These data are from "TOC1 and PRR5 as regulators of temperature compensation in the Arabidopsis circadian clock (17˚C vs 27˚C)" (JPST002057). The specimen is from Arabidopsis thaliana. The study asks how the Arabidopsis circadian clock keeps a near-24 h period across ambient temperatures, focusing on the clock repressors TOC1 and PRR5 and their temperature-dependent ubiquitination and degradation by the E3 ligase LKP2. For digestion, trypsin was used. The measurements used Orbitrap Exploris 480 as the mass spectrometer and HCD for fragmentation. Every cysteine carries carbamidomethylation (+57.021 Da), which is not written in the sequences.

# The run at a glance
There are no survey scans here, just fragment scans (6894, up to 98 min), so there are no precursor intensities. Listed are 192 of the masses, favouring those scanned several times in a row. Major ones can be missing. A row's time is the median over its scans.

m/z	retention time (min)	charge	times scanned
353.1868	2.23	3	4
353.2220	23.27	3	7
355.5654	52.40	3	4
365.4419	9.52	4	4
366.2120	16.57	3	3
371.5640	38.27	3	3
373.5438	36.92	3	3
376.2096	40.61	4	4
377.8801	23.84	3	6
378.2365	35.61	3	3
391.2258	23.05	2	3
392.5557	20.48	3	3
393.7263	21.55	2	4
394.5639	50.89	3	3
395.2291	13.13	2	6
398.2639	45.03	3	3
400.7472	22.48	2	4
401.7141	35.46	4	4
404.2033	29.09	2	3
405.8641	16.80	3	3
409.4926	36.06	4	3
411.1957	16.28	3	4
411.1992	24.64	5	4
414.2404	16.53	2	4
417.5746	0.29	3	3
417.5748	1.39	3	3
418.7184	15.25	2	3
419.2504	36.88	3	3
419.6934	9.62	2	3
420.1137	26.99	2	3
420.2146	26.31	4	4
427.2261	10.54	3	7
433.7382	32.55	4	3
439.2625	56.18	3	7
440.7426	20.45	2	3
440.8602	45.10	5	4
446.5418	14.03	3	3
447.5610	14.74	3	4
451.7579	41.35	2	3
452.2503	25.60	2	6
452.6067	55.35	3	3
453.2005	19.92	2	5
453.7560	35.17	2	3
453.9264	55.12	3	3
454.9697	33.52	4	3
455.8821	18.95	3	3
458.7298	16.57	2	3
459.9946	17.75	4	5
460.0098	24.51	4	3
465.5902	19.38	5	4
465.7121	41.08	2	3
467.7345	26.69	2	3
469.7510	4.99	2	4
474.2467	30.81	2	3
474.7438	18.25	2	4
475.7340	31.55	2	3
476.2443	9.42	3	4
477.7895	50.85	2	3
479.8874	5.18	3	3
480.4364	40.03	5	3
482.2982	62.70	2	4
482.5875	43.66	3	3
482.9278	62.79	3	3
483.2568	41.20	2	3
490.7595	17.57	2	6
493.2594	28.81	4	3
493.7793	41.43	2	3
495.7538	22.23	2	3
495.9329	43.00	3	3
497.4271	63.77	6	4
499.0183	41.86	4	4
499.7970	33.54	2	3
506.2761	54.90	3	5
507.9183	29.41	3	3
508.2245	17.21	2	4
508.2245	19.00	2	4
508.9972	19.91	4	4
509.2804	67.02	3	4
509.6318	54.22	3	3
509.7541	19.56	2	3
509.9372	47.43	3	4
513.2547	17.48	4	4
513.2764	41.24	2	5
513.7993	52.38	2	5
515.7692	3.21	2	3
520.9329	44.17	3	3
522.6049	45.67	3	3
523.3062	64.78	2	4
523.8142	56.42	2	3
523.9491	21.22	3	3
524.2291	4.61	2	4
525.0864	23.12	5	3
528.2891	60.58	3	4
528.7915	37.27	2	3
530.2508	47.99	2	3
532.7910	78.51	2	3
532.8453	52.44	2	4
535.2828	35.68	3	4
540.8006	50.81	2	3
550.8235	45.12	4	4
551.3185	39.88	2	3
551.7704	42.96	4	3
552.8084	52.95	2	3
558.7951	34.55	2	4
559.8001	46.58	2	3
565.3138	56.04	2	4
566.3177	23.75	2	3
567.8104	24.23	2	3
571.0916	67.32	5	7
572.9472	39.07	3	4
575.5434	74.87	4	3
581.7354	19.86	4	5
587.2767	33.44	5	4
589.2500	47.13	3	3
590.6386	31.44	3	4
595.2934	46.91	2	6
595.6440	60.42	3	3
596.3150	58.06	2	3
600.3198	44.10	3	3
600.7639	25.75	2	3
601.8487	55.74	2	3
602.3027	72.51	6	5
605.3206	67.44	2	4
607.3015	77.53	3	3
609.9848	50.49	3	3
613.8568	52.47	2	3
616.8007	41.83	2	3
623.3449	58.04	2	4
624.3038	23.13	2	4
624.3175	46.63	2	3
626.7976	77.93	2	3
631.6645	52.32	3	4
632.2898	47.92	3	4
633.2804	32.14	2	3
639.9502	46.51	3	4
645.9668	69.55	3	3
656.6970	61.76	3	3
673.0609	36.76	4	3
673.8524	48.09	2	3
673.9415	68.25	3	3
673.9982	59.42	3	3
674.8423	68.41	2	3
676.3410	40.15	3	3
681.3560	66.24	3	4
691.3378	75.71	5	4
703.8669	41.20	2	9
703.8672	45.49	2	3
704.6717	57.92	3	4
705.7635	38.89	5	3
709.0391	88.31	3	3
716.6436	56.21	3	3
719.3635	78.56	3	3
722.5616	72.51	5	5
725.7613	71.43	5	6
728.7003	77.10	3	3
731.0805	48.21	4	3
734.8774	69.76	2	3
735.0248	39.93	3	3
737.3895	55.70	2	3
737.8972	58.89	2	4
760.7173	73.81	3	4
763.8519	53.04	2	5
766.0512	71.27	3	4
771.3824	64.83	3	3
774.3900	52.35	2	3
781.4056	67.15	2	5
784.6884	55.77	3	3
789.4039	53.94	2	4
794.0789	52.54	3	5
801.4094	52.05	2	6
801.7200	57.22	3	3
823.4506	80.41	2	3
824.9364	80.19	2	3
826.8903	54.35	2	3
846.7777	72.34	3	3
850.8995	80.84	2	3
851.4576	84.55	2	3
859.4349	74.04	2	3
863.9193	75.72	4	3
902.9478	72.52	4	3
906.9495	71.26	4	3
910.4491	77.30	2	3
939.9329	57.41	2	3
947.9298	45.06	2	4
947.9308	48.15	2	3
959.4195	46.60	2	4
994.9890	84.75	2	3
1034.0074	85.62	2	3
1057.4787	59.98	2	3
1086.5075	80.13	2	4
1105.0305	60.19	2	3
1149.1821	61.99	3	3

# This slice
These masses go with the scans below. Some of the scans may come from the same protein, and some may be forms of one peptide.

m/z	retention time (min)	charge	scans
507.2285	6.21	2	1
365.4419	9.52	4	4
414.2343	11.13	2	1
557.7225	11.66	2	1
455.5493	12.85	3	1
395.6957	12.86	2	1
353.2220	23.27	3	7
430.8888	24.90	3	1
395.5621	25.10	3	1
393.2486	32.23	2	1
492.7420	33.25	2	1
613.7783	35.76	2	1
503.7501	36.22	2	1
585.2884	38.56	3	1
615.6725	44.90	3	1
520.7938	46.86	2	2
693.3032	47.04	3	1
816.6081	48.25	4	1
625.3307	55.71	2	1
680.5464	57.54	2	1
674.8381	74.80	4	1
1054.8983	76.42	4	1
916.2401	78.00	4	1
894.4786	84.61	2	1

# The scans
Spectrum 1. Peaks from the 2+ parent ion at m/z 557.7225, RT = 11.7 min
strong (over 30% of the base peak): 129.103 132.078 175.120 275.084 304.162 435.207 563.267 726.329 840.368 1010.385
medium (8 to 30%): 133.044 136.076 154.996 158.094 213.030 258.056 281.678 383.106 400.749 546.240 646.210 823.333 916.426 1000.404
Likeliest peptide: NCNYQMER [almost certain, 99%]
Protein: Small ribosomal subunit protein uS2z (RPSaA, Q08682) (or a close relative)
What each peak is: 133.044 is imm(C(cam)), 136.076 is imm(Y), 158.094 is y1-NH3, 175.120 is y1, 258.056 is b2-NH3, 275.084 is b2, 304.162 is y2, 435.207 is y3, 546.240 is y4-NH3, 563.267 is y4, 726.329 is y5, 823.333 is y6-NH3, 840.368 is y6, 1000.404 is y7

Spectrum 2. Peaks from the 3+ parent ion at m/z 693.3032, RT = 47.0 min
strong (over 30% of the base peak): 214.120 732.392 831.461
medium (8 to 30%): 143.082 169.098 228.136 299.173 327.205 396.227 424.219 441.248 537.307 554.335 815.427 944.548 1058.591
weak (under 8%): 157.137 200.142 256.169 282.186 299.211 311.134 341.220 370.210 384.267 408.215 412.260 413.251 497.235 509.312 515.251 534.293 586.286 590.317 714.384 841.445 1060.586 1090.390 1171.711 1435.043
Likeliest peptide: unidentified
Seems to contain ions of: AAALNIVPTSTGAAK [z=2] - 143.082 is b2, 214.120 is b3, 327.205 is b4, 441.248 is b5, 732.392 is y8, 831.461 is y9, 944.548 is y10, 1058.591 is y11

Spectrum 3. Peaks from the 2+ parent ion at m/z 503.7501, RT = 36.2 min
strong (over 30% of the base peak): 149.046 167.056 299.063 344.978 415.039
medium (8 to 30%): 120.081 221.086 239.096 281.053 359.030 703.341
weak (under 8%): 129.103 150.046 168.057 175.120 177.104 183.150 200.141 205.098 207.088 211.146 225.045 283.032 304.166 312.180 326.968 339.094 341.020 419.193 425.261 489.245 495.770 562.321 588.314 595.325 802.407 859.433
Likeliest peptide: FGVDVNAER [highly likely, 90%]
Protein: hypothetical protein (AT9943_LOCUS19050, A0A7G2F7D7)
What each peak is: 120.081 is imm(F), 175.120 is y1, 177.104 is a2, 205.098 is b2, 304.166 is b3, 419.193 is b4, 489.245 is y4, 588.314 is y5, 703.341 is b7, 802.407 is y7, 859.433 is y8

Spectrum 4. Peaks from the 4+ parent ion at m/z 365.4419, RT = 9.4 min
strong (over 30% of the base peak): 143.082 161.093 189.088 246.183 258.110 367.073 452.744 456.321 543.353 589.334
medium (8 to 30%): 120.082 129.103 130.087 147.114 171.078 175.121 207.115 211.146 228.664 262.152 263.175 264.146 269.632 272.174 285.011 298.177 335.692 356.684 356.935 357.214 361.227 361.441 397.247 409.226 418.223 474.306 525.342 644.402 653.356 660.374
Likeliest peptide: RFNHSFGNARPR [almost certain, 99%]
Protein: Small ribosomal subunit protein bTHXc (RPS31, O80439)
What each peak is: 120.082 is imm(F), 175.121 is y1, 269.632 is b4-NH3²⁺, 272.174 is y2, 335.692 is y6²⁺, 409.226 is y7²⁺, 418.223 is b3, 452.744 is y8²⁺, 653.356 is y6-NH3

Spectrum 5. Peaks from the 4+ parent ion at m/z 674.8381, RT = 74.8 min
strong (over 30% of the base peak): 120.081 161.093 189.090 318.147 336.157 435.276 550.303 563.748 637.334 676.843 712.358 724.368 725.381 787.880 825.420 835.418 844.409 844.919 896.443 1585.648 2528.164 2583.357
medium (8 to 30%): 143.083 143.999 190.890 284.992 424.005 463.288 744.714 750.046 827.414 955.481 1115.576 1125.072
Likeliest peptide: TSFIPDKECQRPDLLATSSDFLR [almost certain, 99%]
Protein: WD repeat-containing protein LWD2 (LWD2, Q38960)
What each peak is: 120.081 is imm(F), 161.093 is a2, 189.090 is b2, 318.147 is b3-H2O, 336.157 is b3, 435.276 is y3, 550.303 is y4, 637.334 is y5, 724.368 is y6, 750.046 is y19³⁺, 787.880 is b13²⁺, 825.420 is y7, 835.418 is b14-H2O²⁺, 844.409 is b14²⁺, 896.443 is y8, 1115.576 is y19-H2O²⁺

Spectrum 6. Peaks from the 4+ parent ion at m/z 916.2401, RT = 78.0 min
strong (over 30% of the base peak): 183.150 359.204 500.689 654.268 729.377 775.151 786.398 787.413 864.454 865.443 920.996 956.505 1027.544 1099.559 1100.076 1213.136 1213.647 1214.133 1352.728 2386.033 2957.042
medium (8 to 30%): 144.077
Likeliest peptide: TALGPHQDLQSRPSPAALGASAALGGPIAGLGPCLPSR [about even, 60%]
Protein: Protein CLMP1 (CLMP1, O48802), if the peptide is right
What each peak is: 359.204 is y3, 729.377 is y6, 786.398 is y7, 864.454 is b17²⁺, 920.996 is b18²⁺, 956.505 is y9, 1027.544 is y10, 1213.136 is b26²⁺, 1213.647 is b26²⁺+i

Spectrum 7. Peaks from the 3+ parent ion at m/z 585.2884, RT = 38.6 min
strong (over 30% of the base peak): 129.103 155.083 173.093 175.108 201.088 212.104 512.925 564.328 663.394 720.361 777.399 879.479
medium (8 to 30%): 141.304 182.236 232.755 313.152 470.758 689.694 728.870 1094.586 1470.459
Likeliest peptide: AEPNTFSQSEVFNRK [highly likely, 90%]
Protein: hypothetical protein (AT9943_LOCUS19050, A0A7G2F7D7)
What each peak is: 129.103 is y1-H2O, 173.093 is a2, 201.088 is b2, 212.104 is int PN, 313.152 is int PNT, 564.328 is y4, 663.394 is y5, 720.361 is y12-NH3²⁺, 728.870 is y12²⁺, 777.399 is y13²⁺, 879.479 is y7, 1094.586 is y9

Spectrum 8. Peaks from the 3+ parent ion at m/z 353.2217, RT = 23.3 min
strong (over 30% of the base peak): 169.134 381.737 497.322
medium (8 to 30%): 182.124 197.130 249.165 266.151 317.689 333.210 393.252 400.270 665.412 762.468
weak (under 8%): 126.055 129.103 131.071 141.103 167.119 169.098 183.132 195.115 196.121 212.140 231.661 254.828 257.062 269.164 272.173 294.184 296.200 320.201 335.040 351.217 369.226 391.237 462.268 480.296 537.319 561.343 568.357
Likeliest peptide: VPVPPAPPRK [almost certain, 99%]
Protein: Small ribosomal subunit protein bTHXc (RPS31, O80439)
What each peak is: 129.103 is y1-H2O, 141.103 is int PA-CO, 167.119 is int PP-CO, 169.098 is int PA, 169.134 is a2, 195.115 is int PP, 197.130 is b2, 249.165 is y4²⁺, 254.828 is y7³⁺, 266.151 is int PPA, 294.184 is int PVP, 296.200 is b3, 320.201 is y9³⁺, 333.210 is y6²⁺, 351.217 is int PPR, 381.737 is y7²⁺, 391.237 is int PVPP, 393.252 is b4, 400.270 is y3, 480.296 is y4-NH3, 497.322 is y4, 561.343 is b6, 568.357 is y5, 665.412 is y6, 762.468 is y7

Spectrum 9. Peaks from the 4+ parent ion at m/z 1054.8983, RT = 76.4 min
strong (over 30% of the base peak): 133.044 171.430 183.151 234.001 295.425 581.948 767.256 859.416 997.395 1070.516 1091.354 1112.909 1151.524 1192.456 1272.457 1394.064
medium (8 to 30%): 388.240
Likeliest peptide: YCFGWGCCPLEAATCCDDNSSCCPHEYPVCDVNR [about even, 60%]
Protein: Probable cysteine protease RD21B (RD21B, Q9FMH8), if the peptide is right
What each peak is: 133.044 is imm(C(cam)), 859.416 is y7, 997.395 is y16²⁺, 1091.354 is b8, 1151.524 is y9, 1192.456 is y19²⁺, 1272.457 is y20²⁺

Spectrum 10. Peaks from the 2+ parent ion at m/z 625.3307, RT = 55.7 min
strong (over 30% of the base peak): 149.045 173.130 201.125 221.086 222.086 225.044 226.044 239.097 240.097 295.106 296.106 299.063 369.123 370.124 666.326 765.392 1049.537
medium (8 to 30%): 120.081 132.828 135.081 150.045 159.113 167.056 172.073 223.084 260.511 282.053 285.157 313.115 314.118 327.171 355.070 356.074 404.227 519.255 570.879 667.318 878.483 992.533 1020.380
Likeliest peptide: SIGNIVFDQTR [almost certain, 99%]
Protein: hypothetical protein (AT9943_LOCUS19050, A0A7G2F7D7)
What each peak is: 120.081 is imm(F), 173.130 is a2, 201.125 is b2, 285.157 is int IGN, 404.227 is y3, 519.255 is y4, 666.326 is y5, 765.392 is y6, 878.483 is y7, 992.533 is y8, 1049.537 is y9

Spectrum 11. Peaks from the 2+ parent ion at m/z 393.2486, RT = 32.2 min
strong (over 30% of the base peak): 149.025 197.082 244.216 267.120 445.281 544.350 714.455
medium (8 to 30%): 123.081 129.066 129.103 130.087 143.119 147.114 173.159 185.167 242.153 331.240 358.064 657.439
Likeliest peptide: AGLVNALK [almost certain, 99%]
Protein: Nucleosome assembly protein 1;1 (NAP1;1, Q9SZI2) (or a close relative)
What each peak is: 129.066 is b2, 129.103 is y1-H2O, 130.087 is y1-NH3, 147.114 is y1, 242.153 is b3, 331.240 is y3, 445.281 is y4, 544.350 is y5, 657.439 is y6, 714.455 is y7

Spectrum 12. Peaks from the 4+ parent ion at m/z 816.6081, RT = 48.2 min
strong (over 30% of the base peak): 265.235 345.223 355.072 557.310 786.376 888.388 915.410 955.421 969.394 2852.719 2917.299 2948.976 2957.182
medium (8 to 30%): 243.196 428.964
Likeliest peptide: HDGTSSSFRPSFNNDGCAPTNVENDPDAVR [about even, 60%]
Protein: hypothetical protein (AT9943_LOCUS19050, A0A7G2F7D7), if the peptide is right
What each peak is: 345.223 is y3, 557.310 is y5, 786.376 is y7, 915.410 is y8, 969.394 is b18²⁺

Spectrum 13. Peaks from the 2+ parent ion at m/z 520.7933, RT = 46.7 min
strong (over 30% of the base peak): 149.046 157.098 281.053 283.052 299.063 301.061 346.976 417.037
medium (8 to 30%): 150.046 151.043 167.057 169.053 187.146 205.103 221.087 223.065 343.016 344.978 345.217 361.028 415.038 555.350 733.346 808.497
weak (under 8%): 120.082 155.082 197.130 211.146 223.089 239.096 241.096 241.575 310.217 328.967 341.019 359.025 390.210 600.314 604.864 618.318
Likeliest peptide: TMGPVPLPTK [highly likely, 90%]
Protein: Small ribosomal subunit protein uS10c (RPS10, Q9LK61)
What each peak is: 205.103 is a2, 345.217 is y3, 555.350 is y5, 808.497 is y8

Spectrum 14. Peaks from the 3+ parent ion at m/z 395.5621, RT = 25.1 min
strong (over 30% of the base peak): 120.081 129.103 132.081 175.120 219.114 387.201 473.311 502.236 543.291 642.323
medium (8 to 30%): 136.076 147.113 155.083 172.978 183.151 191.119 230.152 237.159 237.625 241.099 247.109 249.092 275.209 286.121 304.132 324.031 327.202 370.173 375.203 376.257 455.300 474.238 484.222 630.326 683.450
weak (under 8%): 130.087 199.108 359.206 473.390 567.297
Likeliest peptide: TM[Oxidation]GPVPLPTKK [almost certain, 99%]
Protein: Small ribosomal subunit protein uS10c (RPS10, Q9LK61)
What each peak is: 129.103 is y1-H2O, 130.087 is y1-NH3, 147.113 is y1, 237.159 is y4²⁺, 249.092 is b2, 275.209 is y2, 327.202 is int PTK, 376.257 is y3, 455.300 is y4-H2O, 473.311 is y4, 474.238 is a5, 484.222 is b5-H2O, 502.236 is b5, 683.450 is y6

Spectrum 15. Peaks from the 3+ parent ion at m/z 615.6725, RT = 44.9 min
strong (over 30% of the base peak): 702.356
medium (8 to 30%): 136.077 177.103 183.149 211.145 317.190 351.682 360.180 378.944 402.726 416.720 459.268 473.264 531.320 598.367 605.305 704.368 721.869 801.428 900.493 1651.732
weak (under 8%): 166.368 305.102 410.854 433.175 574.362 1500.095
Likeliest peptide: LPVGAEHAGLVVPSNQTR [highly likely, 90%]
Protein: hypothetical protein (AT9943_LOCUS19050, A0A7G2F7D7)
What each peak is: 183.149 is a2, 211.145 is b2, 351.682 is y6²⁺, 416.720 is b9²⁺, 473.264 is b10²⁺, 605.305 is y5, 702.356 is y6, 704.368 is b7, 801.428 is y7, 900.493 is y8

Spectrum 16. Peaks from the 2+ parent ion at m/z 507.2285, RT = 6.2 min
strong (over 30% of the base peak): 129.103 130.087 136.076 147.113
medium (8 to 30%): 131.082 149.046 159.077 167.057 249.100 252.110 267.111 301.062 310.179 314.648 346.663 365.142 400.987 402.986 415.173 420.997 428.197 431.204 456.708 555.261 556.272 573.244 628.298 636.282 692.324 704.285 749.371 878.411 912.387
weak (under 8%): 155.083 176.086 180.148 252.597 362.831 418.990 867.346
Likeliest peptide: TGYHNMYK [almost certain, 99%]
Protein: Large ribosomal subunit protein eL20y (RPL18AB, P51418) (or a close relative)
What each peak is: 129.103 is y1-H2O, 130.087 is y1-NH3, 131.082 is a2, 136.076 is imm(Y), 147.113 is y1, 159.077 is b2, 252.110 is int HN, 310.179 is y2, 346.663 is y5²⁺, 415.173 is int YHN, 428.197 is y6²⁺, 456.708 is y7²⁺, 555.261 is y4, 573.244 is b5, 692.324 is y5, 704.285 is b6, 867.346 is b7

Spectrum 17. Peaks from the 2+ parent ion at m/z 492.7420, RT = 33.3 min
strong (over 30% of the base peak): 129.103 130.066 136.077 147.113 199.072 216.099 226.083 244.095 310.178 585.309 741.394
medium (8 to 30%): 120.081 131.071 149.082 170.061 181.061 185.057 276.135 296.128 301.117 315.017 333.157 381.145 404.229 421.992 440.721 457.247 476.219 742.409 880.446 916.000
Likeliest peptide: NEGVGAFYK [almost certain, 99%]
Protein: Mitochondrial dicarboxylate/tricarboxylate transporter DTC (DTC, Q9C5M0)
What each peak is: 120.081 is imm(F), 129.103 is y1-H2O, 136.077 is imm(Y), 147.113 is y1, 216.099 is a2, 226.083 is b2-H2O, 244.095 is b2, 276.135 is int GAF, 301.117 is b3, 310.178 is y2, 457.247 is y3, 585.309 is y5, 741.394 is y7

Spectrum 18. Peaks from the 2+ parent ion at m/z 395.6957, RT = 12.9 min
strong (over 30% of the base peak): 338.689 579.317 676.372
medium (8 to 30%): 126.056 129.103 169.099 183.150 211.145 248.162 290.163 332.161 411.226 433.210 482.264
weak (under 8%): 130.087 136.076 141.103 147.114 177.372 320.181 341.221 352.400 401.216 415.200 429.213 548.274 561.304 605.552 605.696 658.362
Likeliest peptide: none found

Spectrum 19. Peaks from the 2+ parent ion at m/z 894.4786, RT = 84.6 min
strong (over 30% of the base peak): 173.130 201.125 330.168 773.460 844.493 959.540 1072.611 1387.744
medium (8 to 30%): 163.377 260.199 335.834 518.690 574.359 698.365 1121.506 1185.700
Likeliest peptide: SLEADSLLDAAQSNLLK [highly likely, 90%]
Protein: Tetratricopeptide repeat (TPR)-containing protein (C24_LOCUS26457, A0A5S9YHS6)
What each peak is: 173.130 is a2, 201.125 is b2, 260.199 is y2, 330.168 is b3, 574.359 is y5, 773.460 is y7, 844.493 is y8, 1072.611 is y10, 1185.700 is y11, 1387.744 is y13

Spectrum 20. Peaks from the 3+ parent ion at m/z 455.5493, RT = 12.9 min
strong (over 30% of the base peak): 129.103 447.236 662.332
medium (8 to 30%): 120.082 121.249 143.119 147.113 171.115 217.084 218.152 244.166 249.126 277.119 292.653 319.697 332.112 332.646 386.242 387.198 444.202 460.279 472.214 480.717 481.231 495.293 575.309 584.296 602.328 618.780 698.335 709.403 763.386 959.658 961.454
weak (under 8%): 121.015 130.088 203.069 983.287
Likeliest peptide: KFEFDNHGNTR [almost certain, 99%]
Protein: hypothetical protein (AT9943_LOCUS19050, A0A7G2F7D7)
What each peak is: 120.082 is imm(F), 292.653 is y5²⁺, 387.198 is b3-H2O, 447.236 is y4, 472.214 is y8-NH3²⁺, 480.717 is y8²⁺, 584.296 is y5, 618.780 is y10²⁺, 698.335 is y6

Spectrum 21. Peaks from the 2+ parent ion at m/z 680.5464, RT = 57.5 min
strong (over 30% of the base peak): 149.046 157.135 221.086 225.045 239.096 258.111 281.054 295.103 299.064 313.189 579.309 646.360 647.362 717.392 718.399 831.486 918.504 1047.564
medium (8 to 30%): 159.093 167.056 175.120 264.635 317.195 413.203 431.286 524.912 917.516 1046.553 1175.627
Likeliest peptide: unknown

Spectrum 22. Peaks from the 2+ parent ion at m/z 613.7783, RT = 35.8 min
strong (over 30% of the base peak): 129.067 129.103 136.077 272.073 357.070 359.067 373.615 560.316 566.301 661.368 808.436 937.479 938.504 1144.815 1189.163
Likeliest peptide: ECEFTSANLR [highly likely, 90%]
Protein: FH protein interacting protein FIP2 (FIP2, Q9SE95)
What each peak is: 272.073 is b2-H2O, 560.316 is y5, 661.368 is y6, 808.436 is y7, 937.479 is y8

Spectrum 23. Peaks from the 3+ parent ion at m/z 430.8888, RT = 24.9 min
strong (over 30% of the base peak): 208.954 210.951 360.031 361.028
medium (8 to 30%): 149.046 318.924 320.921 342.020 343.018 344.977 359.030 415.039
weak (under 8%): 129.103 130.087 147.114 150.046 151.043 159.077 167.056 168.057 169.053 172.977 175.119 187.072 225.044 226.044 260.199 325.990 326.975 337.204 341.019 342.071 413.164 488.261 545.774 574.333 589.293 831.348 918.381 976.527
Likeliest peptide: ISDDESRVELK [highly likely, 90%]
Protein: WD repeat-containing protein LWD2 (LWD2, Q38960)
What each peak is: 129.103 is y1-H2O, 130.087 is y1-NH3, 147.114 is y1, 260.199 is y2, 413.164 is b4-H2O, 488.261 is y8²⁺, 545.774 is y9²⁺, 589.293 is y10²⁺

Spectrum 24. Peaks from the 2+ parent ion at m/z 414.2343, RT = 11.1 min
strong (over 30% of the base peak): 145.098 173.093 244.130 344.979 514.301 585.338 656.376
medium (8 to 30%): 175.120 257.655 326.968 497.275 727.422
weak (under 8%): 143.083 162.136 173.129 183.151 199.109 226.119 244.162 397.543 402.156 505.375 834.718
Likeliest peptide: unknown

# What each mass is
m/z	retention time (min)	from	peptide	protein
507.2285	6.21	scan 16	TGYHNMYK	RPL18AB (or a close relative)
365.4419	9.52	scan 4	RFNHSFGNARPR	RPS31
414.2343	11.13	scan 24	unlabelled	-
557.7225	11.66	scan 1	NCNYQMER	RPSaA (or a close relative)
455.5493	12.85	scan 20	KFEFDNHGNTR	hypothetical protein (A0A7G2F7D7)
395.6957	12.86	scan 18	unlabelled	-
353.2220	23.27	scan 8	VPVPPAPPRK	RPS31
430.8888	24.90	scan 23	ISDDESRVELK	LWD2
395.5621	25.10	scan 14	TM[Oxidation]GPVPLPTKK	RPS10
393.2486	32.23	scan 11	AGLVNALK	NAP1;1 (or a close relative)
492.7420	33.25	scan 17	NEGVGAFYK	DTC
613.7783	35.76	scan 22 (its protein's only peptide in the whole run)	ECEFTSANLR	FIP2 (rests on one peptide)
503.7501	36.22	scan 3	FGVDVNAER	hypothetical protein (A0A7G2F7D7)
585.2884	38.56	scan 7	AEPNTFSQSEVFNRK	hypothetical protein (A0A7G2F7D7)
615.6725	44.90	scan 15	LPVGAEHAGLVVPSNQTR	hypothetical protein (A0A7G2F7D7)
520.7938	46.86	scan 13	TMGPVPLPTK	RPS10
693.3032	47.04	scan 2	unlabelled	-
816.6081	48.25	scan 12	HDGTSSSFRPSFNNDGCAPTNVENDPDAVR (uncertain)	hypothetical protein (A0A7G2F7D7), if the peptide is right
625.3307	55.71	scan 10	SIGNIVFDQTR	hypothetical protein (A0A7G2F7D7)
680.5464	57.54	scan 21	unlabelled	-
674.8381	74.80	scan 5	TSFIPDKECQRPDLLATSSDFLR	LWD2
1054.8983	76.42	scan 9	YCFGWGCCPLEAATCCDDNSSCCPHEYPVCDVNR (uncertain)	RD21B, if the peptide is right
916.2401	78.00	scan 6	TALGPHQDLQSRPSPAALGASAALGGPIAGLGPCLPSR (uncertain)	CLMP1, if the peptide is right
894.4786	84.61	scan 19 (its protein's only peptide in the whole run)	SLEADSLLDAAQSNLLK	Tetratricopeptide repeat (TPR)-containing protein (A0A5S9YHS6) (rests on one peptide)

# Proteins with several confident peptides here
- Scans 3, 7, 10, 15 and 20: 5 peptides of hypothetical protein (AT9943_LOCUS19050, A0A7G2F7D7). These scans cover residues 82-92, 130-147, 407-421, 813-823 and 1066-1074 of its 1323 residues. Scan 12 may belong here too.
- Scans 4 and 8: 2 peptides of Small ribosomal subunit protein bTHXc (RPS31, O80439). These scans cover residues 67-78 and 89-98 of its 118 residues.
- Scans 5 and 23: 2 peptides of WD repeat-containing protein LWD2 (LWD2, Q38960). These scans cover residues 87-109 and 113-123 of its 346 residues.
- Scans 13 and 14: 2 peptides of Small ribosomal subunit protein uS10c (RPS10, Q9LK61). These scans cover residues 125-135 of its 191 residues.